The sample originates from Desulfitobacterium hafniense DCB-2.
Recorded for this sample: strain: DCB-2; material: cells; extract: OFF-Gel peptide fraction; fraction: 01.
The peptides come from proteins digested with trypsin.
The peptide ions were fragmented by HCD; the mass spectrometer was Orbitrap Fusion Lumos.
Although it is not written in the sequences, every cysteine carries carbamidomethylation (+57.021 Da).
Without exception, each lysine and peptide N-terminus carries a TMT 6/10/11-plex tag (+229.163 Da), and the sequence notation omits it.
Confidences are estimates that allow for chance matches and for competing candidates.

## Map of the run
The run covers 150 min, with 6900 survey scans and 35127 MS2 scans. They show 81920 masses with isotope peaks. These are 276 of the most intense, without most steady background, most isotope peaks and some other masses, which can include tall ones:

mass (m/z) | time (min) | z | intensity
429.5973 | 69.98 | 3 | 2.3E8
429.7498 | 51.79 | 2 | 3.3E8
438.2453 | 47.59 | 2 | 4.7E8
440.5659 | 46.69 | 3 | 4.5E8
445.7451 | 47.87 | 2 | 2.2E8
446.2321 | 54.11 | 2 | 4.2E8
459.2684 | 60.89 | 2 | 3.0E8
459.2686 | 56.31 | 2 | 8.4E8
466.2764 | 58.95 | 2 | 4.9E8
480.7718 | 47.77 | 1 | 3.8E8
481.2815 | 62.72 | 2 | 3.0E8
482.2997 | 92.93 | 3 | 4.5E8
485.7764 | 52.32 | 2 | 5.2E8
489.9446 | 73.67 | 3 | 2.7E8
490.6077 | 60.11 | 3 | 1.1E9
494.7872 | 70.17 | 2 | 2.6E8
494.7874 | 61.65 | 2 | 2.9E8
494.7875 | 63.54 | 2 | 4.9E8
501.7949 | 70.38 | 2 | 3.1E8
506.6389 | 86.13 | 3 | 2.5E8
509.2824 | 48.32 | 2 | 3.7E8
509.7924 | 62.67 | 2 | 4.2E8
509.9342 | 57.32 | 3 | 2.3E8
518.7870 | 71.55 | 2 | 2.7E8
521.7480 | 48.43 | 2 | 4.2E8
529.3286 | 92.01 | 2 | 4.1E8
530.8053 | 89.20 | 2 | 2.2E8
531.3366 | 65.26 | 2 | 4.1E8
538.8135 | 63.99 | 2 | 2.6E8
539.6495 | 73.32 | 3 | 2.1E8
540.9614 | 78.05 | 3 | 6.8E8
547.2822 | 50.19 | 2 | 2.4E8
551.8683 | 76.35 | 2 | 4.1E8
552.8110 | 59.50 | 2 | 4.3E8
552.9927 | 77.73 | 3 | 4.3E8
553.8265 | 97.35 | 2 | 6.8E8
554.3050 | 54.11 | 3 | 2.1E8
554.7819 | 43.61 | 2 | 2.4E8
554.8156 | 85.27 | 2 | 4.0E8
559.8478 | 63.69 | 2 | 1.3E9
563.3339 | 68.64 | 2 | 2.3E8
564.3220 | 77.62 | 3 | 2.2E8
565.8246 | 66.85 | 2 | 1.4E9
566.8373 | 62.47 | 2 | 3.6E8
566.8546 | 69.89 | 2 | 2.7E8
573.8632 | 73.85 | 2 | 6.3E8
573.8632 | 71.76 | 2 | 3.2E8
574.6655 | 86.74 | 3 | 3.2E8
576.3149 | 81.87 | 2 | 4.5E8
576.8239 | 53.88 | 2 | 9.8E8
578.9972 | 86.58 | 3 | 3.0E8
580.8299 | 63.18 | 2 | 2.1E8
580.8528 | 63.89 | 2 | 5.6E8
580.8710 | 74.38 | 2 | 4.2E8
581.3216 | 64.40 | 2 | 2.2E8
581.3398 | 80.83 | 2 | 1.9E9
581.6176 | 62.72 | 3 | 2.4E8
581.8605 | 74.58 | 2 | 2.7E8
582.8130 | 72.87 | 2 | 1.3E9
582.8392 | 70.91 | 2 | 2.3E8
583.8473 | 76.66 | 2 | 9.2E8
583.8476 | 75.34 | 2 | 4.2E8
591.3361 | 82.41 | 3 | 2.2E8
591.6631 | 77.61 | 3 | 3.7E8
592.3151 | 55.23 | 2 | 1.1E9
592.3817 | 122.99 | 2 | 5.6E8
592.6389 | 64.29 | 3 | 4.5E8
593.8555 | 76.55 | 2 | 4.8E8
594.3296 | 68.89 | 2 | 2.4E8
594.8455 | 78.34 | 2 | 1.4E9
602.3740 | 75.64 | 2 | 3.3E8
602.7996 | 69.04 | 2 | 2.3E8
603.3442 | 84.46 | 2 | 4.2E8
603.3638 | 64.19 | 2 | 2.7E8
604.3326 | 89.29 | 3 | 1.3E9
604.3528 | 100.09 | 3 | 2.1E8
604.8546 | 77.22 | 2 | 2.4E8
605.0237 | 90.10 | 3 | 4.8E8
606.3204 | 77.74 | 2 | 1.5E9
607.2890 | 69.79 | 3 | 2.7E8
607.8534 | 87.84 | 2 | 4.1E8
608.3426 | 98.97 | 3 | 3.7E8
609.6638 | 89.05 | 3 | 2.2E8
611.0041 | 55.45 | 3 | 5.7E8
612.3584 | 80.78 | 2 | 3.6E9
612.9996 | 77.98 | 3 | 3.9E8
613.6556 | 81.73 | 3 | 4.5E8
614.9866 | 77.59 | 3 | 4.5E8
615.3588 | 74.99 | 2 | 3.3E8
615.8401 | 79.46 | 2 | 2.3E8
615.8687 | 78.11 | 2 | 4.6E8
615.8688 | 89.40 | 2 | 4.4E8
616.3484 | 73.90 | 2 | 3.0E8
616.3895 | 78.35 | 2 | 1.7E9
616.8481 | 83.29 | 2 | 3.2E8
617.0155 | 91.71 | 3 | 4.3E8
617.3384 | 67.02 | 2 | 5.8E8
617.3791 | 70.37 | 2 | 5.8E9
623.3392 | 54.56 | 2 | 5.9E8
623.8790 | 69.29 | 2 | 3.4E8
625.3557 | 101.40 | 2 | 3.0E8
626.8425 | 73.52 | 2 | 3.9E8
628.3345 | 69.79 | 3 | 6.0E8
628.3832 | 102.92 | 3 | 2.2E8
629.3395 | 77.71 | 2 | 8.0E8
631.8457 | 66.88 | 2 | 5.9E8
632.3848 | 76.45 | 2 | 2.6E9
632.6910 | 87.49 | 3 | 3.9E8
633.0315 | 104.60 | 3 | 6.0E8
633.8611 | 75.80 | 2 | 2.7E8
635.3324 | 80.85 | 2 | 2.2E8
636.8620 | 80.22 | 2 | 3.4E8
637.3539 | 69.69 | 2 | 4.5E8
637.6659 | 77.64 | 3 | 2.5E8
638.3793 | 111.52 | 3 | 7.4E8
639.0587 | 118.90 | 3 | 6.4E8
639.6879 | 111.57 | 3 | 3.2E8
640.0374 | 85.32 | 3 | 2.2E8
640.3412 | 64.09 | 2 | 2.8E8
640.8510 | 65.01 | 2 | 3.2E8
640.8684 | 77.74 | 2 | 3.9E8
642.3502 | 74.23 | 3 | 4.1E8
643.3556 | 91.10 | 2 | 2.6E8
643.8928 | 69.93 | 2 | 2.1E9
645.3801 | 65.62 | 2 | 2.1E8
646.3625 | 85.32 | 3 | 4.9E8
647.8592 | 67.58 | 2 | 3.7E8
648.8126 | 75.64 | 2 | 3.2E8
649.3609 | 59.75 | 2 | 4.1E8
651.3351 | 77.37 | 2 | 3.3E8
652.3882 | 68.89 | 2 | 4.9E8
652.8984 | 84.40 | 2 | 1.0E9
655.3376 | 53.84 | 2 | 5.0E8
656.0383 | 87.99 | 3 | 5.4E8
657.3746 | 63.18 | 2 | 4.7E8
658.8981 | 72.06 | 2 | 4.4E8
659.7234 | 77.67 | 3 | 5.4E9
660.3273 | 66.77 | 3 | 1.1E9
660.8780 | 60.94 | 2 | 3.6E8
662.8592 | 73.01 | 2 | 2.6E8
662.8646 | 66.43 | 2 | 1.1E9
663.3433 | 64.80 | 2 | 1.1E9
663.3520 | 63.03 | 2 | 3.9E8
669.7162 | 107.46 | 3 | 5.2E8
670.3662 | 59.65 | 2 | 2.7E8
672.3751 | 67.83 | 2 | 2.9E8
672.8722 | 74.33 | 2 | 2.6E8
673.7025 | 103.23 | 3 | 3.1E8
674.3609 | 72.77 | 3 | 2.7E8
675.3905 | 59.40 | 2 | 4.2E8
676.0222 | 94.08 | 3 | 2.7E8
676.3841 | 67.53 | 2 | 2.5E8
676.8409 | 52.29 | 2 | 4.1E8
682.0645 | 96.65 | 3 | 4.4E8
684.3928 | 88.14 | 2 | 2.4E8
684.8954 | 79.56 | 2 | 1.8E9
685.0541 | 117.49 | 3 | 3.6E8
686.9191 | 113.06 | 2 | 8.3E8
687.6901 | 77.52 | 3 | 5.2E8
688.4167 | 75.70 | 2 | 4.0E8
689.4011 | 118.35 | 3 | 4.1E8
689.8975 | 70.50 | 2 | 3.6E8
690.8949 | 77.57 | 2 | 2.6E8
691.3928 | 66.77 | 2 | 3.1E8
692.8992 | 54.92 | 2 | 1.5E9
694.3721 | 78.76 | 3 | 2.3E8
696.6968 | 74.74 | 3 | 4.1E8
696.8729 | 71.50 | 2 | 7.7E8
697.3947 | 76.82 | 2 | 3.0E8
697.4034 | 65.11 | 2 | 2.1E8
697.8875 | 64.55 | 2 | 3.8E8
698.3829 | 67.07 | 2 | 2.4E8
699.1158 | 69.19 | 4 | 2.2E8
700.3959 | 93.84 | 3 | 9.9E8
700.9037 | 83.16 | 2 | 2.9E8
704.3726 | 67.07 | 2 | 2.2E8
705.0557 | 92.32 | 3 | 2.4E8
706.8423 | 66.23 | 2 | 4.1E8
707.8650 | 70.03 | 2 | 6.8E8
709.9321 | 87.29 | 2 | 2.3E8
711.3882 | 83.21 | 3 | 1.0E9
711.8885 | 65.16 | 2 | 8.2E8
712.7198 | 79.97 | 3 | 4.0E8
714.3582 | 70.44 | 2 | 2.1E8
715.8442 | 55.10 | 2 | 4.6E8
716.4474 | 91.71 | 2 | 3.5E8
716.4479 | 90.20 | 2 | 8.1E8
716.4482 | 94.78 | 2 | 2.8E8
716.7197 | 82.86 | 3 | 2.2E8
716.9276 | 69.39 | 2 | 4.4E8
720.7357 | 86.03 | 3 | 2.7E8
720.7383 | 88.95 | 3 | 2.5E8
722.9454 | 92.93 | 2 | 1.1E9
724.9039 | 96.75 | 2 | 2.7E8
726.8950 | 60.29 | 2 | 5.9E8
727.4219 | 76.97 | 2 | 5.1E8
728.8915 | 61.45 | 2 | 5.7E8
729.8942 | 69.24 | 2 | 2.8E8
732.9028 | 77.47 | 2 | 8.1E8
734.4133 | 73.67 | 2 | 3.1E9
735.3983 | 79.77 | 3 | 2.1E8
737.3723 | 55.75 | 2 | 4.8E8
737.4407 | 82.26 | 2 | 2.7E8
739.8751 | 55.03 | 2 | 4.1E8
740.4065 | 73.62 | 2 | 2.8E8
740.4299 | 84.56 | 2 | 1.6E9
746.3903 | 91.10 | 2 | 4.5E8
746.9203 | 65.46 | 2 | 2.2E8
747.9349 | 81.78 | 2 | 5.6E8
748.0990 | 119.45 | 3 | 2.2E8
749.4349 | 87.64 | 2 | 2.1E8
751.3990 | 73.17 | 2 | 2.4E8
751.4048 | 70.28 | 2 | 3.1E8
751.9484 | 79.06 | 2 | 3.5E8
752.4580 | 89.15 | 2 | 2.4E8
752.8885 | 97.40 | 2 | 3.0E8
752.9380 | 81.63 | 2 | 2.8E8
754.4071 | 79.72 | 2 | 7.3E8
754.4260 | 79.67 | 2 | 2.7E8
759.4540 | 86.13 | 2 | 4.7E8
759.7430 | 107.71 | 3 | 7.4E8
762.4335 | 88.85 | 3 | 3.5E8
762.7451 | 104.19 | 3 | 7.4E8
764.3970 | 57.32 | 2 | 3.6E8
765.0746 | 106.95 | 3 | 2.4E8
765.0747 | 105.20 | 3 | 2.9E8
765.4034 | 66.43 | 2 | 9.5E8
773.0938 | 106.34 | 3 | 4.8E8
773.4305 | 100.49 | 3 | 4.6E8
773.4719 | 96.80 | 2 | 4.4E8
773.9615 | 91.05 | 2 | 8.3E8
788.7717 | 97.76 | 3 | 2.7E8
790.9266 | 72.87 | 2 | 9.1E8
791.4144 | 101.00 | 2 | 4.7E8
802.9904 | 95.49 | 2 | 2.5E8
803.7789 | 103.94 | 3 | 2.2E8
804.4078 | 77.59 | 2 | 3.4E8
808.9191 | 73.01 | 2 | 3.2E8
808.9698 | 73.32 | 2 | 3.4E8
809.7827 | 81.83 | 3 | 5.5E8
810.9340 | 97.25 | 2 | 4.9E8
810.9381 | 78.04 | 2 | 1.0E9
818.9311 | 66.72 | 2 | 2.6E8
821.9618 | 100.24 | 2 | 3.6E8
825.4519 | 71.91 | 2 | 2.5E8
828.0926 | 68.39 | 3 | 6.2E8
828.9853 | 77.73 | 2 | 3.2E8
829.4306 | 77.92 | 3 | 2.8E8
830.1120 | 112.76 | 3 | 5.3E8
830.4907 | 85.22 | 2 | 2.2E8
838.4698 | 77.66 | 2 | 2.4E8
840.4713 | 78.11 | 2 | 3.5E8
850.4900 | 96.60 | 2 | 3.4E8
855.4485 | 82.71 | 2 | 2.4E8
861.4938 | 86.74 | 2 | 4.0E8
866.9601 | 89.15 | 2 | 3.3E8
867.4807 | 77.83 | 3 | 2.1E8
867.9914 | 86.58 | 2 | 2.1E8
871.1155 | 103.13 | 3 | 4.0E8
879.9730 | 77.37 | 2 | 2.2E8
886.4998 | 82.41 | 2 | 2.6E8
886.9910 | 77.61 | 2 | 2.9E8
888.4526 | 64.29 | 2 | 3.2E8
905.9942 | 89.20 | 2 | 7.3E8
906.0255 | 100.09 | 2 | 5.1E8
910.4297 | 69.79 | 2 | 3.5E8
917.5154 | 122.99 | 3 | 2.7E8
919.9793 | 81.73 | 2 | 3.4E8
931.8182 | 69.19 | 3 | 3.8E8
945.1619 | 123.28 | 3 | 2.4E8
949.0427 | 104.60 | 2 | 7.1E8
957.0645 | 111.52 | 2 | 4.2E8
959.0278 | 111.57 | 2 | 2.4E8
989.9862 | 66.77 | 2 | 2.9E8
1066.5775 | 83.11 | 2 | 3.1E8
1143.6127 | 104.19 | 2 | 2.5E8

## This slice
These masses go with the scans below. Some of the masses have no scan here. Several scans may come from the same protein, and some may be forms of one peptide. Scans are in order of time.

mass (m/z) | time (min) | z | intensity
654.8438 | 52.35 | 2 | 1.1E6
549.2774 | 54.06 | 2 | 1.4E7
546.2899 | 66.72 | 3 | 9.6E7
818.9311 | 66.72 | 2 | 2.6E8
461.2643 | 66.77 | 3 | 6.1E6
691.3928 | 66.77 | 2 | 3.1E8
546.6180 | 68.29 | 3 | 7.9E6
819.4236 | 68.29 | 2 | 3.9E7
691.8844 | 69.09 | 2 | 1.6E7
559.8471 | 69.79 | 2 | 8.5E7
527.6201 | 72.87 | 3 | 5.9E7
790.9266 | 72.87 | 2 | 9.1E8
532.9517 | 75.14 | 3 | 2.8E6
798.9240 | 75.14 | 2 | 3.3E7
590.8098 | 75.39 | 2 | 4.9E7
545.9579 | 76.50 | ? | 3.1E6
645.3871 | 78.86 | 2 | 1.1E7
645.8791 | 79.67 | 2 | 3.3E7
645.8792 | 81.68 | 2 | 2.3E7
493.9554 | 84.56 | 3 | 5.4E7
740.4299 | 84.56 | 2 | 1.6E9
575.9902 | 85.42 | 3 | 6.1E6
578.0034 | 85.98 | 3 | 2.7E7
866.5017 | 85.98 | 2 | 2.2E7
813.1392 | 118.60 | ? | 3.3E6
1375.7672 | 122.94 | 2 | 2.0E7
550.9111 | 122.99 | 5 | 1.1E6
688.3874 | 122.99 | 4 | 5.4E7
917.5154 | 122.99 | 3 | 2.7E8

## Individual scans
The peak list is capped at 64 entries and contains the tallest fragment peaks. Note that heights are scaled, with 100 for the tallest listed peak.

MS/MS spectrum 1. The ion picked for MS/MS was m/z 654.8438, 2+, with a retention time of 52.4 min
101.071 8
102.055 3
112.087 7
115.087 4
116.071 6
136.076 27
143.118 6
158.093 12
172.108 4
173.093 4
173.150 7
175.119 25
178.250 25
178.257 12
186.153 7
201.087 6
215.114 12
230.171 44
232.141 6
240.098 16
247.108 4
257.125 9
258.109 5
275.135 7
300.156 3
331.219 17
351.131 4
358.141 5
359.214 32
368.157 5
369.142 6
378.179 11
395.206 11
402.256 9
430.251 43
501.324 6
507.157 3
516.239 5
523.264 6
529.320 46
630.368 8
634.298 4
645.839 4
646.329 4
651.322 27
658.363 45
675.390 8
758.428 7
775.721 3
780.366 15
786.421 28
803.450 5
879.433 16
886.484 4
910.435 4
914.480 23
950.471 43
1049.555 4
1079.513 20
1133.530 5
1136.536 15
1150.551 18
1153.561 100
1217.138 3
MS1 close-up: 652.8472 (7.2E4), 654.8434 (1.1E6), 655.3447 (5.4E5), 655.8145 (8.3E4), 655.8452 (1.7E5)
Ranked matches:
  EAVEQQYGR, 99%
Matched peaks: 175.119: y1, 232.141: y2, 395.206: y3, 523.264: y4, 651.322: y5, 780.366: y6, 879.433: y7, 950.471: y8, 359.214: b1, 430.251: b2, 529.320: b3, 658.363: b4, 786.421: b5, 914.480: b6, 158.093: y1-NH3, 215.114: y2-NH3, 378.179: y3-NH3, 634.298: y5-NH3, 331.219: a1, 402.256: a2, 501.324: a3, 630.368: a4, 758.428: a5, 886.484: a6, 645.839: p-H2O(2+), 646.329: p-NH3(2+), 240.098: int(EQ-H2O), 257.125: int(QQ), 258.109: int(EQ), 300.156: int(AVE), 101.071: immonium Q, 102.055: immonium E, 112.087: immonium R-NH3, 136.076: immonium Y, 230.171: tag ion

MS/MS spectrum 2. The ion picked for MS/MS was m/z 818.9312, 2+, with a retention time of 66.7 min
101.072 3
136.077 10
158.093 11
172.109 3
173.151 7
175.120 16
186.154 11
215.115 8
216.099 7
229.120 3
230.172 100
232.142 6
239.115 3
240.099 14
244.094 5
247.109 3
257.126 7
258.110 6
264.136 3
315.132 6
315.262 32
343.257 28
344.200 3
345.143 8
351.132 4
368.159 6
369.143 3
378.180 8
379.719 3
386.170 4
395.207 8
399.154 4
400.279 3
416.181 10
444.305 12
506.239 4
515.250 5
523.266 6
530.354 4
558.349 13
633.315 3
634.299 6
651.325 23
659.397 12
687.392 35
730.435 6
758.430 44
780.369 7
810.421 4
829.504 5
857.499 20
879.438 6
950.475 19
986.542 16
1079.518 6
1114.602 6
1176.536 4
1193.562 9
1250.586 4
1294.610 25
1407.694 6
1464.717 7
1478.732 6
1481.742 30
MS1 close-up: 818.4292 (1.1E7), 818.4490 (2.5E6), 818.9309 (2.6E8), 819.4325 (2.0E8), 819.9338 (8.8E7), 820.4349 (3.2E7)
Against scan 1, the neutral mass is about 328.17 Da heavier. Recurring here: scan 1's y1, y2, y3, y4, y5, y6, y7 and y8. Shifted by that mass: scan 1's b1 to 687.392 (b4 here), b2 to 758.430 (b5 here), b3 to 857.499 (b6 here), b4 to 986.542 (b7 here), b5 to 1114.602 (b8 here).
Ranked matches:
  ITNEAVEQQYGR, 99%
Matched peaks: 175.120: y1, 232.142: y2, 395.207: y3, 523.266: y4, 651.325: y5, 780.369: y6, 879.438: y7, 950.475: y8, 1079.518: y9, 1193.562: y10, 1294.610: y11, 343.257: b1, 444.305: b2, 558.349: b3, 687.392: b4, 758.430: b5, 857.499: b6, 986.542: b7, 1114.602: b8, 158.093: y1-NH3, 215.115: y2-NH3, 378.180: y3-NH3, 506.239: y4-NH3, 634.299: y5-NH3, 1176.536: y10-NH3, 315.262: a1, 530.354: a3, 659.397: a4, 730.435: a5, 829.504: a6, 810.421: p-NH3(2+), 216.099: int(TN), 229.120: int(VE), 240.099: int(EQ-H2O), 244.094: int(NE), 257.126: int(QQ), 258.110: int(EQ), 315.132: int(NEA), 345.143: int(TNE), 368.159: int(EQQ-H2O), 386.170: int(EQQ), 416.181: int(TNEA), 101.072: immonium Q, 136.077: immonium Y, 230.172: tag ion

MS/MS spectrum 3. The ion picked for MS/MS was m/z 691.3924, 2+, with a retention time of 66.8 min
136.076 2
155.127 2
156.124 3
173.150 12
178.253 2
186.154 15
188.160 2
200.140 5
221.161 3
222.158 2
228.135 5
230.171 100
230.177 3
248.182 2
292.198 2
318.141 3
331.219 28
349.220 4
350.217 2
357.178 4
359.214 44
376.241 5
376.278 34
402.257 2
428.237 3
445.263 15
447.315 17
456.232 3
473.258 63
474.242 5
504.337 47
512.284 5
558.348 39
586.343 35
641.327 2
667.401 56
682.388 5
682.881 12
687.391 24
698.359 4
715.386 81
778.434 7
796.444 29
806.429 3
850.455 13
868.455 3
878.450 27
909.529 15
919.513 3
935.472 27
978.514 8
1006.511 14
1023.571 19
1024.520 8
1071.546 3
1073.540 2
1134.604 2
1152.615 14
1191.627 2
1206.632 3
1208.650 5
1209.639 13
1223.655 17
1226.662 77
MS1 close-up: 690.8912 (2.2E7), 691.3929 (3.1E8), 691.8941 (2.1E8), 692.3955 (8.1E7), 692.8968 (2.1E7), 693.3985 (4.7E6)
Ranked matches:
  ENLEYGAK, 99%
Matched peaks: 376.278: y1, 447.315: y2, 504.337: y3, 667.401: y4, 796.444: y5, 909.529: y6, 1023.571: y7, 512.284: y7(2+), 359.214: b1, 473.258: b2, 586.343: b3, 715.386: b4, 878.450: b5, 935.472: b6, 1006.511: b7, 778.434: y5-H2O, 456.232: b2-NH3, 698.359: b4-NH3, 331.219: a1, 445.263: a2, 558.348: a3, 687.391: a4, 850.455: a5, 978.514: a7, 682.388: p-H2O(2+), 682.881: p-NH3(2+), 200.140: int(NL-CO), 228.135: int(NL), 357.178: int(NLE), 136.076: immonium Y, 230.171: tag ion

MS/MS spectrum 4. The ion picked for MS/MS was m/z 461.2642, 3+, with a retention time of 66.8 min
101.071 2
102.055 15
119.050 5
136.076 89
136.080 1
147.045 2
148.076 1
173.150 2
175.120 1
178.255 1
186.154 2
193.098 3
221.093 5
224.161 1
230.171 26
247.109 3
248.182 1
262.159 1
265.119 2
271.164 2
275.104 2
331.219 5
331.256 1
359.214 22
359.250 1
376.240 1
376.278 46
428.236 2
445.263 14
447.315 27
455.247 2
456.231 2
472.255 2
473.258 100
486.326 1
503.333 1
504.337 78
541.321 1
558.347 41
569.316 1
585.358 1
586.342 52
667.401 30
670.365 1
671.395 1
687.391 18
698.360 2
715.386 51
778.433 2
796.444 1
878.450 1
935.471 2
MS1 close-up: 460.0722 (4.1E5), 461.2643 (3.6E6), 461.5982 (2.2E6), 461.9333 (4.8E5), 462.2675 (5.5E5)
Same neutral mass as scan 3, in a different charge state and at about the same time. The peaks in common include that scan's b4, b5, b6, y1, y2, y3, y4 and y5.
Ranked matches:
  ENLEYGAK, 99%
Matched peaks: 376.278: y1, 447.315: y2, 224.161: y2(2+), 504.337: y3, 667.401: y4, 796.444: y5, 359.214: b1, 473.258: b2, 586.342: b3, 715.386: b4, 878.450: b5, 935.471: b6, 359.250: y1-NH3, 486.326: y3-H2O, 778.433: y5-H2O, 455.247: b2-H2O, 456.231: b2-NH3, 569.316: b3-NH3, 698.360: b4-NH3, 331.219: a1, 445.263: a2, 558.347: a3, 687.391: a4, 193.098: int(YG-CO), 221.093: int(YG), 102.055: immonium E, 136.076: immonium Y, 230.171: tag ion

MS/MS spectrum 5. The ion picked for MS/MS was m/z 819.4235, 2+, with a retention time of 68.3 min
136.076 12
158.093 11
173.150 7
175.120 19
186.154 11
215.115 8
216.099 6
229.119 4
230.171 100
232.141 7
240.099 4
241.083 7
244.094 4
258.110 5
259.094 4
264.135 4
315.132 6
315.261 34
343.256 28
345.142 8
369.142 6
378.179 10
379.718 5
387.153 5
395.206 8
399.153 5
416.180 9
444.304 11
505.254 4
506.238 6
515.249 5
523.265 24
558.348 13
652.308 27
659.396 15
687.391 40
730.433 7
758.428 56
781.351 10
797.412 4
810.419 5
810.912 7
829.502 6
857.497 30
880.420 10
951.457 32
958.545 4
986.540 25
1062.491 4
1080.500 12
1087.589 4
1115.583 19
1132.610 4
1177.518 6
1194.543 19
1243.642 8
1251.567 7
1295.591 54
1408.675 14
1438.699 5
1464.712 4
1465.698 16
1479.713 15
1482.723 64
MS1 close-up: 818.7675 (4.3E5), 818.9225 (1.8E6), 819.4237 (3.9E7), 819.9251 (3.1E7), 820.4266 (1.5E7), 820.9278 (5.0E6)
Relative to scan 2, the neutral mass is about 0.98 Da heavier. Recurring here: that scan's b4, b5, b6, b7, y1, y2, y3 and y4. Shifted by that mass: scan 2's b8 to 1115.583, y5 to 652.308, y6 to 781.351, y7 to 880.420, y8 to 951.457.
Ranked matches:
  ITNEAVEQ(deam)QYGR, 99%
Matched peaks: 175.120: y1, 232.141: y2, 395.206: y3, 523.265: y4, 652.308: y5, 781.351: y6, 880.420: y7, 951.457: y8, 1080.500: y9, 1194.543: y10, 1295.591: y11, 343.256: b1, 444.304: b2, 558.348: b3, 687.391: b4, 758.428: b5, 857.497: b6, 986.540: b7, 1115.583: b8, 1243.642: b9, 158.093: y1-NH3, 215.115: y2-NH3, 378.179: y3-NH3, 505.254: y4-H2O, 506.238: y4-NH3, 1062.491: y9-H2O, 1177.518: y10-NH3, 315.261: a1, 659.396: a4, 730.433: a5, 829.502: a6, 958.545: a7, 1087.589: a8, 810.419: p-H2O(2+), 810.912: p-NH3(2+), 216.099: int(TN), 229.119: int(VE), 241.083: int(EQ(deam)-H2O), 244.094: int(NE), 258.110: int(Q(deam)Q), 259.094: int(EQ(deam)), 315.132: int(NEA), 345.142: int(TNE), 369.142: int(EQ(deam)Q-H2O), 387.153: int(EQ(deam)Q), 416.180: int(TNEA), 136.076: immonium Y, 230.171: tag ion

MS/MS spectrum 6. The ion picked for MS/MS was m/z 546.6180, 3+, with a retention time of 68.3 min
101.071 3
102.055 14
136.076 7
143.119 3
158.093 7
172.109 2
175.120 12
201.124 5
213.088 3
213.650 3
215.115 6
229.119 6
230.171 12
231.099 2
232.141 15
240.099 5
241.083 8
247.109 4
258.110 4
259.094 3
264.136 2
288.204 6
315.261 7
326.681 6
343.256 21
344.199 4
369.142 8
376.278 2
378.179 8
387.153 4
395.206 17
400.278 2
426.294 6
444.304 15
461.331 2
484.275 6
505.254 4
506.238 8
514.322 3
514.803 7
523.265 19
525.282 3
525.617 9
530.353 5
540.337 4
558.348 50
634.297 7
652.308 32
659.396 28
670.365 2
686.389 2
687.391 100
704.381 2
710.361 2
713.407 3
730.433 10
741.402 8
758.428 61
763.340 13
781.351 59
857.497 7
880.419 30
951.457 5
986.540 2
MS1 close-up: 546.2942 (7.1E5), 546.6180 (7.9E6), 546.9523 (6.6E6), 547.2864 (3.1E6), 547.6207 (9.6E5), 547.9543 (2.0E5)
The same neutral mass as scan 5, in a different charge state and at about the same time. The peaks in common include scan 5's y1, y2, y3, y4, y5, y6, y7 and y8.
Ranked matches:
  ITNEAVEQ(deam)QYGR, 99%
Matched peaks: 175.120: y1, 232.141: y2, 395.206: y3, 523.265: y4, 652.308: y5, 781.351: y6, 880.419: y7, 951.457: y8, 343.256: b1, 444.304: b2, 558.348: b3, 687.391: b4, 758.428: b5, 857.497: b6, 986.540: b7, 158.093: y1-NH3, 215.115: y2-NH3, 378.179: y3-NH3, 505.254: y4-H2O, 506.238: y4-NH3, 763.340: y6-H2O, 426.294: b2-H2O, 540.337: b3-H2O, 670.365: b4-NH3, 741.402: b5-NH3, 315.261: a1, 530.353: a3, 659.396: a4, 730.433: a5, 201.124: int(VE-CO), 229.119: int(VE), 231.099: int(EQ(deam)-CO), 241.083: int(EQ(deam)-H2O), 258.110: int(Q(deam)Q), 259.094: int(EQ(deam)), 369.142: int(EQ(deam)Q-H2O), 387.153: int(EQ(deam)Q), 101.071: immonium Q, 102.055: immonium E, 136.076: immonium Y, 230.171: tag ion

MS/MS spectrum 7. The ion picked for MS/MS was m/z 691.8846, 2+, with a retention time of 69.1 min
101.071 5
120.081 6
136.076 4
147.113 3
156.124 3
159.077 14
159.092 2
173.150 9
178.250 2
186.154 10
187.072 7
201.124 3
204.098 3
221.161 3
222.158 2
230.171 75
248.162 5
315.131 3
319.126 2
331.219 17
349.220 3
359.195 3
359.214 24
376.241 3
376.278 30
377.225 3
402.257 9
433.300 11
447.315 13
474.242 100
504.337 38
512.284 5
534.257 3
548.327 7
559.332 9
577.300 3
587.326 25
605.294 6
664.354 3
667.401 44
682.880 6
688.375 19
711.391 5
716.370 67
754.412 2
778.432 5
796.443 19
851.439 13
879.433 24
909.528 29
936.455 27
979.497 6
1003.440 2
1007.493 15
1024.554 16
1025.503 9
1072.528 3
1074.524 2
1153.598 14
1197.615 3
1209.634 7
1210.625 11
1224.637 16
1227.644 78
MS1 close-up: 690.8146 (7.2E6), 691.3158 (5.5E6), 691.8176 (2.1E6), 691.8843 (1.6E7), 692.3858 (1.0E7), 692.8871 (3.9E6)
Against scan 4, this peptide measures about 0.98 Da heavier. The peaks in common include that scan's b1, y1, y2, y3, y4 and y5. Moved by the same mass: that scan's b2 to 474.242, b3 to 587.326, b4 to 716.370, b5 to 879.433, b6 to 936.455.
Ranked matches:
  EN(deam)LEYGAK, 99%
Matched peaks: 376.278: y1, 447.315: y2, 504.337: y3, 667.401: y4, 796.443: y5, 909.528: y6, 1024.554: y7, 359.214: b1, 474.242: b2, 587.326: b3, 716.370: b4, 879.433: b5, 936.455: b6, 1007.493: b7, 778.432: y5-H2O, 331.219: a1, 559.332: a3, 688.375: a4, 851.439: a5, 979.497: a7, 682.880: p-H2O(2+), 136.076: immonium Y, 230.171: tag ion

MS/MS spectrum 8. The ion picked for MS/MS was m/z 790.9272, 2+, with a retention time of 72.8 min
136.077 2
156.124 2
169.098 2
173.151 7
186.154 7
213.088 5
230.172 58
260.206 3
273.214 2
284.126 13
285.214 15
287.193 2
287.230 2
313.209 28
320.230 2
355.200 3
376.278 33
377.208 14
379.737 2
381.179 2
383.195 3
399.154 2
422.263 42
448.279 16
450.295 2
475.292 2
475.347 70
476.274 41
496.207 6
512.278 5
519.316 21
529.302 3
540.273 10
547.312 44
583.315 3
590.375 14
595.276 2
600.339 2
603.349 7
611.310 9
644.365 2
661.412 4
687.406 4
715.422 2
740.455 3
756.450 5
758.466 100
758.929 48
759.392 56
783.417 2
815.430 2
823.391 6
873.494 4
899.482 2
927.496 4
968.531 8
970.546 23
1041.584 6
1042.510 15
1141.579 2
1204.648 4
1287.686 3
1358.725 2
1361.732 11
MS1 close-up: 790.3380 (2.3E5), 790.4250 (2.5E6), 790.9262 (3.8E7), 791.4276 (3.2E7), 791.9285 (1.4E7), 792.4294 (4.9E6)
Ranked matches:
  M(ox)YAPDPADVK, 99%
Matched peaks: 376.278: y1, 475.347: y2, 590.375: y3, 661.412: y4, 758.466: y5, 379.737: y5(2+), 873.494: y6, 970.546: y7, 1041.584: y8, 1204.648: y9, 377.208: b1, 540.273: b2, 611.310: b3, 823.391: b5, 740.455: y5-H2O, 476.274: b2-CH4SO, 547.312: b3-CH4SO, 644.365: b4-CH4SO, 759.392: b5-CH4SO, 1042.510: b8-CH4SO, 1141.579: b9-CH4SO, 512.278: a2, 583.315: a3, 758.929: p-CH4SO(2+), 284.126: int(APD), 381.179: int(APDP), 383.195: int(PADV), 399.154: int(DPAD), 496.207: int(PDPAD), 595.276: int(PDPADV), 136.077: immonium Y, 230.172: tag ion

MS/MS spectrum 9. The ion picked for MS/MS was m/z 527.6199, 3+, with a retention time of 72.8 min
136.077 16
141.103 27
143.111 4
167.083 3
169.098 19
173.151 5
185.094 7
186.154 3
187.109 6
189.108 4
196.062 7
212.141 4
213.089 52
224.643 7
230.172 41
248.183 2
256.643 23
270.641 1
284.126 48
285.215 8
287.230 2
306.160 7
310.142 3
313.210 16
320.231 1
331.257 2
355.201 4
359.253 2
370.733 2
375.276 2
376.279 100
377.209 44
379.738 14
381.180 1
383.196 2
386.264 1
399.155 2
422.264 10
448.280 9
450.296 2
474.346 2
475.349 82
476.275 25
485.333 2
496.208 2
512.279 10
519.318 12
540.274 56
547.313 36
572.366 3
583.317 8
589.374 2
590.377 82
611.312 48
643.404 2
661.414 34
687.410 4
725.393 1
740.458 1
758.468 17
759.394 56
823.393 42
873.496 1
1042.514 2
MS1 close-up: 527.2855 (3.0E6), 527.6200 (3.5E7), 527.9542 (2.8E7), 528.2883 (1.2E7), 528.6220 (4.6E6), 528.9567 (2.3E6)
The same neutral mass as scan 8, in a different charge state and at about the same time. Recurring here: scan 8's b5, y1, y2, y3, y4, y5, y5(2+) and y6.
Ranked matches:
  M(ox)YAPDPADVK, 99%
Matched peaks: 376.279: y1, 475.349: y2, 590.377: y3, 661.414: y4, 758.468: y5, 379.738: y5(2+), 873.496: y6, 377.209: b1, 540.274: b2, 611.312: b3, 823.393: b5, 359.253: y1-NH3, 572.366: y3-H2O, 643.404: y4-H2O, 740.458: y5-H2O, 370.733: y5-H2O(2+), 476.275: b2-CH4SO, 547.313: b3-CH4SO, 759.394: b5-CH4SO, 1042.514: b8-CH4SO, 512.279: a2, 583.317: a3, 141.103: int(AP-CO), 169.098: int(AP), 185.094: int(PD-CO), 213.089: int(PD), 284.126: int(APD), 310.142: int(PDP), 381.180: int(APDP), 383.196: int(PADV), 399.155: int(DPAD), 496.208: int(PDPAD), 136.077: immonium Y, 230.172: tag ion

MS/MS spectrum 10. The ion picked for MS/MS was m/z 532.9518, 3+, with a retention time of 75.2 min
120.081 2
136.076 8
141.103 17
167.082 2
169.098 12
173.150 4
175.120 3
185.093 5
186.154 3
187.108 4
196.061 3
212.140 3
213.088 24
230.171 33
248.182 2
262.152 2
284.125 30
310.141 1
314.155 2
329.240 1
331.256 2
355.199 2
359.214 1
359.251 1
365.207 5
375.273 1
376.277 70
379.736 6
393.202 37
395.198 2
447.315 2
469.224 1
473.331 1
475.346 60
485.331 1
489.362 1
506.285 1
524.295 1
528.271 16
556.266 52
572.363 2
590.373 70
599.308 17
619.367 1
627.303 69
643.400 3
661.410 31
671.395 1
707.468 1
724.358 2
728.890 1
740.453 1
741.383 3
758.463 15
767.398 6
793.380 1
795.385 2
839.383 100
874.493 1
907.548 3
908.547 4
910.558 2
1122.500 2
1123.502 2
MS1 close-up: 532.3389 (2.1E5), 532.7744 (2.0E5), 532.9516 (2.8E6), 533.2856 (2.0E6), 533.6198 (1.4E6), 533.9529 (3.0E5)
Compared with scan 8, this peptide measures about 15.99 Da heavier. The peaks in common include scan 8's y1, y2, y3, y4, y5 and y5(2+). Shifted by that mass: scan 8's b1 to 393.202, b2 to 556.266, b3 to 627.303, b5 to 839.383.
Ranked matches:
  M(diox)YAPDPADVK, 90%
Matched peaks: 376.277: y1, 475.346: y2, 590.373: y3, 661.410: y4, 758.463: y5, 379.736: y5(2+), 393.202: b1, 556.266: b2, 627.303: b3, 724.358: b4, 839.383: b5, 1122.500: b8, 359.251: y1-NH3, 572.363: y3-H2O, 643.400: y4-H2O, 740.453: y5-H2O, 365.207: a1, 528.271: a2, 599.308: a3, 141.103: int(AP-CO), 169.098: int(AP), 185.093: int(PD-CO), 213.088: int(PD), 284.125: int(APD), 310.141: int(PDP), 136.076: immonium Y, 230.171: tag ion, 1123.502: b8 iso1

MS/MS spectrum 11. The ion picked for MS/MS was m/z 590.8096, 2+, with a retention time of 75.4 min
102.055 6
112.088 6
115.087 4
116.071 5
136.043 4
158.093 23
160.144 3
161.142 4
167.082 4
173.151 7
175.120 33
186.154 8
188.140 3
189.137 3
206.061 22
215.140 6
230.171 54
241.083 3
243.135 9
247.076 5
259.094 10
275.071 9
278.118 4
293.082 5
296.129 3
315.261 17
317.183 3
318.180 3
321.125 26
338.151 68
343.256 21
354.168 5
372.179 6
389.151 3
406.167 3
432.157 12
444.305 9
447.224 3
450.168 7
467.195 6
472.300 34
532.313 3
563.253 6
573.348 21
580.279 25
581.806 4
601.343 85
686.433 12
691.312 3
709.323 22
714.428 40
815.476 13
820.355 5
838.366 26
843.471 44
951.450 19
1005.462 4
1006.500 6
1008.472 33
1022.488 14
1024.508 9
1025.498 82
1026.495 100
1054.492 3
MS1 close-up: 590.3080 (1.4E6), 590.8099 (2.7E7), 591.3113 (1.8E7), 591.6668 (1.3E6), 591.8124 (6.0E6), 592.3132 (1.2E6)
Ranked matches:
  LEELEM(diox)R, 90%
Matched peaks: 175.120: y1, 338.151: y2, 467.195: y3, 580.279: y4, 709.323: y5, 838.366: y6, 343.256: b1, 472.300: b2, 601.343: b3, 714.428: b4, 843.471: b5, 1006.500: b6, 158.093: y1-NH3, 321.125: y2-NH3, 450.168: y3-NH3, 563.253: y4-NH3, 691.312: y5-H2O, 820.355: y6-H2O, 315.261: a1, 444.305: a2, 573.348: a3, 686.433: a4, 815.476: a5, 581.806: p-H2O(2+), 215.140: int(EL-CO), 241.083: int(EE-H2O), 243.135: int(EL), 259.094: int(EE), 275.071: int(EM(diox)-H2O), 293.082: int(EM(diox)), 354.168: int(EEL-H2O), 372.179: int(EEL), 406.167: int(LEM(diox)), 102.055: immonium E, 112.088: immonium R-NH3, 230.171: tag ion

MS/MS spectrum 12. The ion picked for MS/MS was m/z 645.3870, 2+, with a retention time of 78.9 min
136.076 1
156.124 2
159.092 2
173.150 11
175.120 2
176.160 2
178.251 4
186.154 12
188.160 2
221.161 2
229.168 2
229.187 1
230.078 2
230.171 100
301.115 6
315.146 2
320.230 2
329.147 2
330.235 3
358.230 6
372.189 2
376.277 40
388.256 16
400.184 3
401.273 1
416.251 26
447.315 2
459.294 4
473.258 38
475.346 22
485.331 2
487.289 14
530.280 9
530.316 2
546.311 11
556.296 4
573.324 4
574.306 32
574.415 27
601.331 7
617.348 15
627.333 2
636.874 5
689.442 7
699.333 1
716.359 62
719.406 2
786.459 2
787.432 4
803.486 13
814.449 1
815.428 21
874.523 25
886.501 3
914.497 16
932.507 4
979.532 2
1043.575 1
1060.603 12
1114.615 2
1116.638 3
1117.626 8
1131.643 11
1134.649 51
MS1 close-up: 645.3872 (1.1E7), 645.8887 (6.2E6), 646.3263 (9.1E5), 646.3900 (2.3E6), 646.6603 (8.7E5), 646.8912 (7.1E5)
Ranked matches:
  WANDVVK, 99%
Matched peaks: 376.277: y1, 475.346: y2, 574.415: y3, 689.442: y4, 803.486: y5, 874.523: y6, 416.251: b1, 487.289: b2, 601.331: b3, 716.359: b4, 815.428: b5, 914.497: b6, 786.459: y5-NH3, 699.333: b4-NH3, 388.256: a1, 459.294: a2, 787.432: a5, 886.501: a6, 636.874: p-NH3(2+), 230.078: int(ND), 301.115: int(AND), 329.147: int(NDV), 400.184: int(ANDV), 159.092: immonium W, 230.171: tag ion

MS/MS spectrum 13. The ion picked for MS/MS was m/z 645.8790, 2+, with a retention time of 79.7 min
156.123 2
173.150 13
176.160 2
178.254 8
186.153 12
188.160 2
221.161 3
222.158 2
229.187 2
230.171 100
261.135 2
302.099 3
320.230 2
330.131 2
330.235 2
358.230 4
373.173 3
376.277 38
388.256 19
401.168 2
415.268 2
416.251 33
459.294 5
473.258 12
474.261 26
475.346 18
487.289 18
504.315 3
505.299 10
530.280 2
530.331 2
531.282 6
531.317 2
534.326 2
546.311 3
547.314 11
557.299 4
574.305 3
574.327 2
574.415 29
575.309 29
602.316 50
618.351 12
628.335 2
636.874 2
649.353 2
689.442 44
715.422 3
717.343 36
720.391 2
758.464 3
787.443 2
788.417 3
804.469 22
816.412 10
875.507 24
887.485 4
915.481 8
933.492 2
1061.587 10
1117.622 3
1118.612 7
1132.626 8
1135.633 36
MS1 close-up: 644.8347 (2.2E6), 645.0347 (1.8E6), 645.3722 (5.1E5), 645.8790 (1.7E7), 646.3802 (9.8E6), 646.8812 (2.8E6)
Compared with scan 12, the neutral mass is about 0.98 Da heavier. Recurring here: that scan's b1, b2, y1, y2, y3 and y4. Shifted by that mass: scan 12's b3 to 602.316, b4 to 717.343, b5 to 816.412, b6 to 915.481, y5 to 804.469.
Ranked matches:
  WAN(deam)DVVK, 99%
Matched peaks: 376.277: y1, 475.346: y2, 574.415: y3, 689.442: y4, 804.469: y5, 875.507: y6, 416.251: b1, 487.289: b2, 602.316: b3, 717.343: b4, 816.412: b5, 915.481: b6, 787.443: y5-NH3, 388.256: a1, 459.294: a2, 788.417: a5, 887.485: a6, 636.874: p-H2O(2+), 302.099: int(AN(deam)D), 330.131: int(N(deam)DV), 401.168: int(AN(deam)DV), 230.171: tag ion

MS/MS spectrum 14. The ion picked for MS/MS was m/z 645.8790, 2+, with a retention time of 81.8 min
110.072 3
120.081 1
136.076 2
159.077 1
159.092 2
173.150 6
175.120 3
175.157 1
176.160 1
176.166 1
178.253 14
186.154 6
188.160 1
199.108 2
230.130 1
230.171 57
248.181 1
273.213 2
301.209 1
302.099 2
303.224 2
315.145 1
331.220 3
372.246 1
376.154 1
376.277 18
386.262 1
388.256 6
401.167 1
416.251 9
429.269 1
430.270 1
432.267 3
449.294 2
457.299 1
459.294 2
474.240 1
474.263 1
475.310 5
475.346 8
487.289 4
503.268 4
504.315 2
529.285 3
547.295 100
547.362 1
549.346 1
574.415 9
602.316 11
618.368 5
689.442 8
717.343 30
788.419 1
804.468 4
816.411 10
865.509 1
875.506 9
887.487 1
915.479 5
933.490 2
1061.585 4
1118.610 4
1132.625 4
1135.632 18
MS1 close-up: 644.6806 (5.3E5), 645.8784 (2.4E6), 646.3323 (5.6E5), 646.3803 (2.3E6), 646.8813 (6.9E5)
The same precursor as scan 13, but 2 min later. Shared peaks include that scan's b5, b6, y1, y2, y3, y4, y5 and y6.
Ranked matches:
  WAN(deam)DVVK, 99%
Matched peaks: 376.277: y1, 475.346: y2, 574.415: y3, 689.442: y4, 804.468: y5, 875.506: y6, 416.251: b1, 487.289: b2, 602.316: b3, 717.343: b4, 816.411: b5, 915.479: b6, 388.256: a1, 459.294: a2, 788.419: a5, 887.487: a6, 302.099: int(AN(deam)D), 401.167: int(AN(deam)DV), 159.092: immonium W, 230.171: tag ion

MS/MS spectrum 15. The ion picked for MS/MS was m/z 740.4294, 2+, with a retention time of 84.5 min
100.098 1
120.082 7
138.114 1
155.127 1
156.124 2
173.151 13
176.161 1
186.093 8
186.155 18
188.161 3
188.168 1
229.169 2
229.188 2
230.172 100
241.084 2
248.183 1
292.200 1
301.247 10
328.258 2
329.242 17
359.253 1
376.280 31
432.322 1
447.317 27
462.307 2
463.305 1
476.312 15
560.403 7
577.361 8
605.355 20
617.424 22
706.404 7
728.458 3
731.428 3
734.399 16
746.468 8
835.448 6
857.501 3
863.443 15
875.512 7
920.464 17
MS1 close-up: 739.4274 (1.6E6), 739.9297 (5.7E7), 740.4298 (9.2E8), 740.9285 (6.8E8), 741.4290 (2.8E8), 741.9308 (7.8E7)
Ranked matches:
  VFEEEGLAK, 99%
Matched peaks: 376.280: y1, 447.317: y2, 560.403: y3, 617.424: y4, 746.468: y5, 875.512: y6, 329.242: b1, 476.312: b2, 605.355: b3, 734.399: b4, 863.443: b5, 920.464: b6, 359.253: y1-NH3, 728.458: y5-H2O, 857.501: y6-H2O, 301.247: a1, 577.361: a3, 706.404: a4, 835.448: a5, 731.428: p-H2O(2+), 120.082: immonium F, 230.172: tag ion

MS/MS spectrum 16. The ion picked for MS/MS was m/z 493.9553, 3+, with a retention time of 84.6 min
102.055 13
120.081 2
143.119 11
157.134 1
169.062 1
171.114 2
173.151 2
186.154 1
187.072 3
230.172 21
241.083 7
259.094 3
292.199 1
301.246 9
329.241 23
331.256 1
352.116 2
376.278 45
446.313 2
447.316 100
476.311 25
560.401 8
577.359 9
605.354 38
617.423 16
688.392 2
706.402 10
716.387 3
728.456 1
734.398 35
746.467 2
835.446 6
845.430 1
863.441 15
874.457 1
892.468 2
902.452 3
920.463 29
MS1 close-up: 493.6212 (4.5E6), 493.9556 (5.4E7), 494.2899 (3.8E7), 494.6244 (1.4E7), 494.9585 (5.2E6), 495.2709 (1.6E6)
The same neutral mass as scan 15, in a different charge state and at about the same time. Recurring here: scan 15's b4, b5, b6, y1, y2, y3, y4 and y5.
Ranked matches:
  VFEEEGLAK, 99%
Matched peaks: 376.278: y1, 447.316: y2, 560.401: y3, 617.423: y4, 746.467: y5, 329.241: b1, 476.311: b2, 605.354: b3, 734.398: b4, 863.441: b5, 920.463: b6, 728.456: y5-H2O, 716.387: b4-H2O, 845.430: b5-H2O, 902.452: b6-H2O, 301.246: a1, 577.359: a3, 706.402: a4, 835.446: a5, 892.468: a6, 143.119: int(GL-CO), 169.062: int(EG-H2O), 171.114: int(GL), 187.072: int(EG), 241.083: int(EE-H2O), 259.094: int(EE), 102.055: immonium E, 120.081: immonium F, 230.172: tag ion

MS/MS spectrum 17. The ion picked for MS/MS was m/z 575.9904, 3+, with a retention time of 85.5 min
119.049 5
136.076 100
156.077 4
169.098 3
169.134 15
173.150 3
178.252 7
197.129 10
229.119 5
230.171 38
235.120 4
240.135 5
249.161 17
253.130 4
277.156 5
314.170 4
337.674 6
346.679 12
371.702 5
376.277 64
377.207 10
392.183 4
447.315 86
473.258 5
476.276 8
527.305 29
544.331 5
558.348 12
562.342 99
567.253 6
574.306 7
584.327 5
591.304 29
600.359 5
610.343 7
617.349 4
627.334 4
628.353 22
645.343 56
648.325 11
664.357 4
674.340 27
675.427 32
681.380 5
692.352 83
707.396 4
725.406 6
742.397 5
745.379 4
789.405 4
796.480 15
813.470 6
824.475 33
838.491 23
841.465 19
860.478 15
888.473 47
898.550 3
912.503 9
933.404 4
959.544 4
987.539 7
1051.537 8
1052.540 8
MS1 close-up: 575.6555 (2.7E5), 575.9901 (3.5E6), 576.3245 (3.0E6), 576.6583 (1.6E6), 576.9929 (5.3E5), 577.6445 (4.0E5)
Ranked matches:
  M(ox)VDTPVYLN(deam)AK, 99%
Matched peaks: 376.277: y1, 447.315: y2, 562.342: y3, 675.427: y4, 838.491: y5, 377.207: b1, 476.276: b2, 591.304: b3, 692.352: b4, 789.405: b5, 888.473: b6, 1051.537: b7, 544.331: y3-H2O, 527.305: b3-CH4SO, 628.353: b4-CH4SO, 674.340: b4-H2O, 725.406: b5-CH4SO, 824.475: b6-CH4SO, 987.539: b7-CH4SO, 664.357: a4, 860.478: a6, 169.134: int(PV-CO), 197.129: int(PV), 229.119: int(LN(deam)), 249.161: int(YL-CO), 277.156: int(YL), 392.183: int(YLN(deam)), 136.076: immonium Y, 230.171: tag ion, 1052.540: b7 iso1

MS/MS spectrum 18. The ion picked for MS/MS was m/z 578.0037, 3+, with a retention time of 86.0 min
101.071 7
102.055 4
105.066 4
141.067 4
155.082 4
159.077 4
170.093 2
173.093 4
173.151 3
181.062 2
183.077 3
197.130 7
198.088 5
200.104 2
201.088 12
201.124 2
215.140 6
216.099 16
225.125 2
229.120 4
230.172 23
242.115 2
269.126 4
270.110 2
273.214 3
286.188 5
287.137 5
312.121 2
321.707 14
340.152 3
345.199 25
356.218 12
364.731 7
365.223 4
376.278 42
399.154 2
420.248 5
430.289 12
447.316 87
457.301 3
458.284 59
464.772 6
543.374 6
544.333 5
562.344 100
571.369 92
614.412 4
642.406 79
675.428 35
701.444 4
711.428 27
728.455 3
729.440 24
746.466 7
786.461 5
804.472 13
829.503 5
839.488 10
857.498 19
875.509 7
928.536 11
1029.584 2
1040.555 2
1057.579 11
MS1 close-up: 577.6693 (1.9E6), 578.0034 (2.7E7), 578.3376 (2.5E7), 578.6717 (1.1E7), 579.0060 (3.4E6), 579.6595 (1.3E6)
Ranked matches:
  DILASQAEIDAK, 99%
Matched peaks: 376.278: y1, 447.316: y2, 562.344: y3, 675.428: y4, 804.472: y5, 875.509: y6, 345.199: b1, 458.284: b2, 571.369: b3, 642.406: b4, 729.440: b5, 857.498: b6, 928.536: b7, 1057.579: b8, 544.333: y3-H2O, 786.461: y5-H2O, 711.428: b5-H2O, 839.488: b6-H2O, 1040.555: b8-NH3, 430.289: a2, 543.374: a3, 614.412: a4, 701.444: a5, 829.503: a6, 1029.584: a8, 141.067: int(AS-H2O), 159.077: int(AS), 173.093: int(AE-CO), 183.077: int(AE-H2O), 198.088: int(SQ-H2O), 200.104: int(QA), 201.088: int(AE), 201.124: int(ID-CO), 216.099: int(SQ), 229.120: int(ID), 269.126: int(ASQ-H2O), 287.137: int(ASQ), 101.071: immonium Q, 102.055: immonium E, 230.172: tag ion

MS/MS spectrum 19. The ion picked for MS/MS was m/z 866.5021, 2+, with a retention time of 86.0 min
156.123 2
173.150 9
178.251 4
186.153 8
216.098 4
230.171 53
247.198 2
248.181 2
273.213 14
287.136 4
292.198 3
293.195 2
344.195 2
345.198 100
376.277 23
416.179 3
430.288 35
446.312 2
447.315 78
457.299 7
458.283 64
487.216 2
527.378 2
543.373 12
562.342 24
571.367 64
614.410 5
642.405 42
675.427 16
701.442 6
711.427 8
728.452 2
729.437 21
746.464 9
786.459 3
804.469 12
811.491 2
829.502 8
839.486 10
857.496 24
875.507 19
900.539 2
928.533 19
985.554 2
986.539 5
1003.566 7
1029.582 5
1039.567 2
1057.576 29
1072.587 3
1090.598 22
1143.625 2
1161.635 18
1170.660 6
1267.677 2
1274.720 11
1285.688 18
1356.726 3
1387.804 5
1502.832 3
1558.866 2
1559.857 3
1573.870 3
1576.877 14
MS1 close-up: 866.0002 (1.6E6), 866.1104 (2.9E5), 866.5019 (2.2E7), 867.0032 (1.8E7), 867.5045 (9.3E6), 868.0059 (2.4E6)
The same neutral mass as scan 18, at another charge and at about the same time. Recurring here: that scan's b7, b8, y1, y2, y3, y4, y5 and y6.
Ranked matches:
  DILASQAEIDAK, 99%
Matched peaks: 376.277: y1, 447.315: y2, 562.342: y3, 675.427: y4, 804.469: y5, 875.507: y6, 1003.566: y7, 1090.598: y8, 1161.635: y9, 1274.720: y10, 1387.804: y11, 345.198: b1, 458.283: b2, 571.367: b3, 642.405: b4, 729.437: b5, 857.496: b6, 928.533: b7, 1057.576: b8, 1170.660: b9, 1285.688: b10, 1356.726: b11, 786.459: y5-H2O, 985.554: y7-H2O, 986.539: y7-NH3, 1072.587: y8-H2O, 1143.625: y9-H2O, 711.427: b5-H2O, 839.486: b6-H2O, 1039.567: b8-H2O, 1267.677: b10-H2O, 430.288: a2, 543.373: a3, 614.410: a4, 701.442: a5, 829.502: a6, 900.539: a7, 1029.582: a8, 216.098: int(SQ), 287.136: int(ASQ), 416.179: int(SQAE), 230.171: tag ion

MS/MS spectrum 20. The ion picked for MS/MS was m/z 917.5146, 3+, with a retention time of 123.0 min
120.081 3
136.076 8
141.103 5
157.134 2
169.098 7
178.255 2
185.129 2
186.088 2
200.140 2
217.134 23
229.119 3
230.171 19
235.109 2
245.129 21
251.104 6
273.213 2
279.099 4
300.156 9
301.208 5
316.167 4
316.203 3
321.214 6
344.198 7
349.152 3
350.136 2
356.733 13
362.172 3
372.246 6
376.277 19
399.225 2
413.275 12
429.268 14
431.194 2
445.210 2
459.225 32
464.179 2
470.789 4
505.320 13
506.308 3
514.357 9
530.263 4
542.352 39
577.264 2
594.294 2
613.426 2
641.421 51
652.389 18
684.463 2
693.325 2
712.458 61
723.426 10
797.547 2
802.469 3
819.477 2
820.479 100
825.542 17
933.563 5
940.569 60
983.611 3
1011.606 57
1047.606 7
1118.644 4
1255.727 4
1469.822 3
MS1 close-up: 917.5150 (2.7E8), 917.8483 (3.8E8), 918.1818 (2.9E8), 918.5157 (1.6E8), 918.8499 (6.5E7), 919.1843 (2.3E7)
Ranked matches:
  AAGIVAIDAPFVDYANIPAFEK, 99%
Matched peaks: 376.277: y1, 505.320: y2, 652.389: y3, 723.426: y4, 820.479: y5, 933.563: y6, 1047.606: y7, 1118.644: y8, 301.208: b1, 372.246: b2, 429.268: b3, 542.352: b4, 641.421: b5, 712.458: b6, 825.542: b7, 940.569: b8, 1011.606: b9, 1255.727: b11, 1469.822: b13, 802.469: y5-H2O, 273.213: a1, 514.357: a4, 613.426: a5, 684.463: a6, 797.547: a7, 983.611: a9, 141.103: int(AP-CO), 157.134: int(AI-CO), 169.098: int(AP), 185.129: int(AI), 186.088: int(AN), 217.134: int(PF-CO), 229.119: int(ID), 235.109: int(YA), 245.129: int(PF), 251.104: int(DY-CO), 279.099: int(DY), 300.156: int(AID), 316.167: int(APF), 344.198: int(PFV), 349.152: int(YAN), 350.136: int(DYA), 362.172: int(FVD), 399.225: int(VAID), 431.194: int(DAPF), 445.210: int(PAFE), 459.225: int(PFVD), 464.179: int(DYAN), 693.325: int(PFVDYA), 120.081: immonium F, 136.076: immonium Y, 230.171: tag ion

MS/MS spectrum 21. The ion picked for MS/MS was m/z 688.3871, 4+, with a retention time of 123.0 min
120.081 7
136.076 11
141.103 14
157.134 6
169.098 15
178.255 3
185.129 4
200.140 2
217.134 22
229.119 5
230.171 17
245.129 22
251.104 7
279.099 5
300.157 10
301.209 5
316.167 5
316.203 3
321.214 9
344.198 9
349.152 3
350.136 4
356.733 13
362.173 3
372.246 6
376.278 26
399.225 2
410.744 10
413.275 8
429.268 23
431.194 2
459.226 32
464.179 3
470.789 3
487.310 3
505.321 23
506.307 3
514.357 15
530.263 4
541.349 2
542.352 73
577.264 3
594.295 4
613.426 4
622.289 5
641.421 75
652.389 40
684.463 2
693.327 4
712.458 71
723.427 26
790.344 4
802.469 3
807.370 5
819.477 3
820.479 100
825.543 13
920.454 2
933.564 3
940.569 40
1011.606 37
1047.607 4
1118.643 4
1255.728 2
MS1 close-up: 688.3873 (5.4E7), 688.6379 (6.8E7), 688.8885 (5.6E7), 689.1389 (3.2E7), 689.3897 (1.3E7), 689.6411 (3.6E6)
The same neutral mass as scan 20, at another charge and at about the same time. Shared peaks include that scan's y1, y2, y3, y4, y5, y6, y7 and y8.
Ranked matches:
  AAGIVAIDAPFVDYANIPAFEK, 99%
Matched peaks: 376.278: y1, 505.321: y2, 652.389: y3, 723.427: y4, 820.479: y5, 410.744: y5(2+), 933.564: y6, 1047.607: y7, 1118.643: y8, 301.209: b1, 372.246: b2, 429.268: b3, 542.352: b4, 641.421: b5, 712.458: b6, 825.543: b7, 940.569: b8, 1011.606: b9, 1255.728: b11, 487.310: y2-H2O, 802.469: y5-H2O, 514.357: a4, 613.426: a5, 684.463: a6, 141.103: int(AP-CO), 157.134: int(AI-CO), 169.098: int(AP), 185.129: int(AI), 217.134: int(PF-CO), 229.119: int(ID), 245.129: int(PF), 251.104: int(DY-CO), 279.099: int(DY), 300.157: int(AID), 316.167: int(APF), 344.198: int(PFV), 349.152: int(YAN), 350.136: int(DYA), 362.173: int(FVD), 399.225: int(VAID), 431.194: int(DAPF), 459.226: int(PFVD), 464.179: int(DYAN), 622.289: int(PFVDY), 693.327: int(PFVDYA), 120.081: immonium F, 136.076: immonium Y, 230.171: tag ion

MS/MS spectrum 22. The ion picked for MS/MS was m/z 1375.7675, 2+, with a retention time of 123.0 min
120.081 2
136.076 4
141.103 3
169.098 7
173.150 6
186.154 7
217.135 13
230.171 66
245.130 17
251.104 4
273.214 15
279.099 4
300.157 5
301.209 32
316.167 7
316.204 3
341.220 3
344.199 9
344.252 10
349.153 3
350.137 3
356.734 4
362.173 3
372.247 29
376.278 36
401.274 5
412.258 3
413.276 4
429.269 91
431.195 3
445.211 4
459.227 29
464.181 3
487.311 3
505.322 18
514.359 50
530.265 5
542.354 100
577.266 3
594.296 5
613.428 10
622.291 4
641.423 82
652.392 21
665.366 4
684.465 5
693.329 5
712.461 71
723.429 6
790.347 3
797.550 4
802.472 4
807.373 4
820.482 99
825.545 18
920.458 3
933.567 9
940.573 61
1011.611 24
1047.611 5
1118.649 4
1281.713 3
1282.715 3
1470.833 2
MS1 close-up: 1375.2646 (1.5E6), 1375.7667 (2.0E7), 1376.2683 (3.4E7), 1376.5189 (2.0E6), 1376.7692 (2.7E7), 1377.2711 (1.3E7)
The same neutral mass as scan 21, in a different charge state and at about the same time. Shared peaks include scan 21's y1, y2, y3, y4, y5, y6, y7 and y8.
Ranked matches:
  AAGIVAIDAPFVDYANIPAFEK, 99%
Matched peaks: 376.278: y1, 505.322: y2, 652.392: y3, 723.429: y4, 820.482: y5, 933.567: y6, 1047.611: y7, 1118.649: y8, 1281.713: y9, 301.209: b1, 372.247: b2, 429.269: b3, 542.354: b4, 641.423: b5, 712.461: b6, 825.545: b7, 940.573: b8, 1011.611: b9, 487.311: y2-H2O, 802.472: y5-H2O, 273.214: a1, 344.252: a2, 401.274: a3, 514.359: a4, 613.428: a5, 684.465: a6, 797.550: a7, 141.103: int(AP-CO), 169.098: int(AP), 217.135: int(PF-CO), 245.130: int(PF), 251.104: int(DY-CO), 279.099: int(DY), 300.157: int(AID), 316.167: int(APF), 341.220: int(AGIV), 344.199: int(PFV), 349.153: int(YAN), 350.137: int(DYA), 362.173: int(FVD), 431.195: int(DAPF), 445.211: int(PAFE), 459.227: int(PFVD), 464.181: int(DYAN), 622.291: int(PFVDY), 693.329: int(PFVDYA), 120.081: immonium F, 136.076: immonium Y, 230.171: tag ion, 1282.715: y9 iso1

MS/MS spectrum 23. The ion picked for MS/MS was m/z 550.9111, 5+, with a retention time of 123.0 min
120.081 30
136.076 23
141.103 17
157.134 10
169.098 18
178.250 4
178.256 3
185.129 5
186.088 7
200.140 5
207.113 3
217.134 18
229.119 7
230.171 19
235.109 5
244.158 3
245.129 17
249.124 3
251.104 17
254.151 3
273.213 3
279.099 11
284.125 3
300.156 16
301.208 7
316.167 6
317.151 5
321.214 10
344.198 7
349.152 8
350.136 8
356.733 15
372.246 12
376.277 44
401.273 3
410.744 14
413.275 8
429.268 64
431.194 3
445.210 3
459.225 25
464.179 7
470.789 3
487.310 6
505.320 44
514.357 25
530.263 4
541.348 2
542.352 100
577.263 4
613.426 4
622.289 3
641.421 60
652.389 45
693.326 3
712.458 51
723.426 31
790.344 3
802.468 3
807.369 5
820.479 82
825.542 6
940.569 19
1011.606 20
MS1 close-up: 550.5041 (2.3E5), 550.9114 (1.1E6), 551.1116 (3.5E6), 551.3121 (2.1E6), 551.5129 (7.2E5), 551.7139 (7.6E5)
Same neutral mass as scan 21, at another charge and at about the same time. Recurring here: that scan's b8, b9, y1, y2, y3, y4, y5 and y5(2+).
Ranked matches:
  AAGIVAIDAPFVDYANIPAFEK, 99%
Matched peaks: 376.277: y1, 505.320: y2, 652.389: y3, 723.426: y4, 820.479: y5, 410.744: y5(2+), 301.208: b1, 372.246: b2, 429.268: b3, 542.352: b4, 641.421: b5, 712.458: b6, 825.542: b7, 940.569: b8, 1011.606: b9, 487.310: y2-H2O, 244.158: y2-H2O(2+), 802.468: y5-H2O, 273.213: a1, 401.273: a3, 514.357: a4, 613.426: a5, 141.103: int(AP-CO), 157.134: int(AI-CO), 169.098: int(AP), 185.129: int(AI), 186.088: int(AN), 207.113: int(YA-CO), 217.134: int(PF-CO), 229.119: int(ID), 235.109: int(YA), 245.129: int(PF), 251.104: int(DY-CO), 279.099: int(DY), 284.125: int(DAP), 300.156: int(AID), 316.167: int(APF), 344.198: int(PFV), 349.152: int(YAN), 350.136: int(DYA), 431.194: int(DAPF), 445.210: int(PAFE), 459.225: int(PFVD), 464.179: int(DYAN), 622.289: int(PFVDY), 693.326: int(PFVDYA), 120.081: immonium F, 136.076: immonium Y, 230.171: tag ion

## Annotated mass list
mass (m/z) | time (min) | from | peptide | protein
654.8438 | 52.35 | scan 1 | EAVEQQYGR | Citryl-CoA lyase (B8G048)
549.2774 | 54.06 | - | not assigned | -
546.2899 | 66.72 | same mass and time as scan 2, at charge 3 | ITNEAVEQQYGR | Citryl-CoA lyase (B8G048)
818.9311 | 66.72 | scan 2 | ITNEAVEQQYGR | Citryl-CoA lyase (B8G048)
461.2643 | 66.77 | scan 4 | ENLEYGAK | Citryl-CoA lyase (B8G048)
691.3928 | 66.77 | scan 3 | ENLEYGAK | Citryl-CoA lyase (B8G048)
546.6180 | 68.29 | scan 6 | ITNEAVEQ(deam)QYGR | Citryl-CoA lyase (B8G048)
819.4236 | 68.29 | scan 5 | ITNEAVEQ(deam)QYGR | Citryl-CoA lyase (B8G048)
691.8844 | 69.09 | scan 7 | EN(deam)LEYGAK | Citryl-CoA lyase (B8G048)
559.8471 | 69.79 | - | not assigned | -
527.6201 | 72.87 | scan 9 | M(ox)YAPDPADVK | Citryl-CoA lyase (B8G048)
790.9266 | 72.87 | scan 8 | M(ox)YAPDPADVK | Citryl-CoA lyase (B8G048)
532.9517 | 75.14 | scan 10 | M(diox)YAPDPADVK | Citryl-CoA lyase (B8G048)
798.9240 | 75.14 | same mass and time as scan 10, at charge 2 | M(diox)YAPDPADVK | Citryl-CoA lyase (B8G048)
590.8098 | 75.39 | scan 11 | LEELEM(diox)R | Citryl-CoA lyase (B8G048)
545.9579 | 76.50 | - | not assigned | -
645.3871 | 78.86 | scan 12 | WANDVVK | Citryl-CoA lyase (B8G048)
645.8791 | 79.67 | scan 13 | WAN(deam)DVVK | Citryl-CoA lyase (B8G048)
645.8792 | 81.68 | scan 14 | WAN(deam)DVVK | Citryl-CoA lyase (B8G048)
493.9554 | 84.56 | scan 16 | VFEEEGLAK | Citryl-CoA lyase (B8G048)
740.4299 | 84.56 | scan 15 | VFEEEGLAK | Citryl-CoA lyase (B8G048)
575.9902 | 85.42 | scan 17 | M(ox)VDTPVYLN(deam)AK | Citryl-CoA lyase (B8G048)
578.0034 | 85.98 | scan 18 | DILASQAEIDAK | Citryl-CoA lyase (B8G048)
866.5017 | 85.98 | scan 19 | DILASQAEIDAK | Citryl-CoA lyase (B8G048)
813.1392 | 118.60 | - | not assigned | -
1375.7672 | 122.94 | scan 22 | AAGIVAIDAPFVDYANIPAFEK | Citryl-CoA lyase (B8G048)
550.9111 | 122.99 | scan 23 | AAGIVAIDAPFVDYANIPAFEK | Citryl-CoA lyase (B8G048)
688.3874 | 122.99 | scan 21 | AAGIVAIDAPFVDYANIPAFEK | Citryl-CoA lyase (B8G048)
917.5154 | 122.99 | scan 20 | AAGIVAIDAPFVDYANIPAFEK | Citryl-CoA lyase (B8G048)

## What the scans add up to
- Scans 1, 2, 3, 4, 5, 6, 7, 8, 9, 10, 11, 12, 13, 14, 15, 16, 17, 18, 19, 20, 21, 22 and 23: 10 peptides of Citryl-CoA lyase (Dhaf_3086, B8G048). These scans cover residues 51-58, 108-114, 165-176, 185-206, 233-258 and 269-291 of its 295 residues.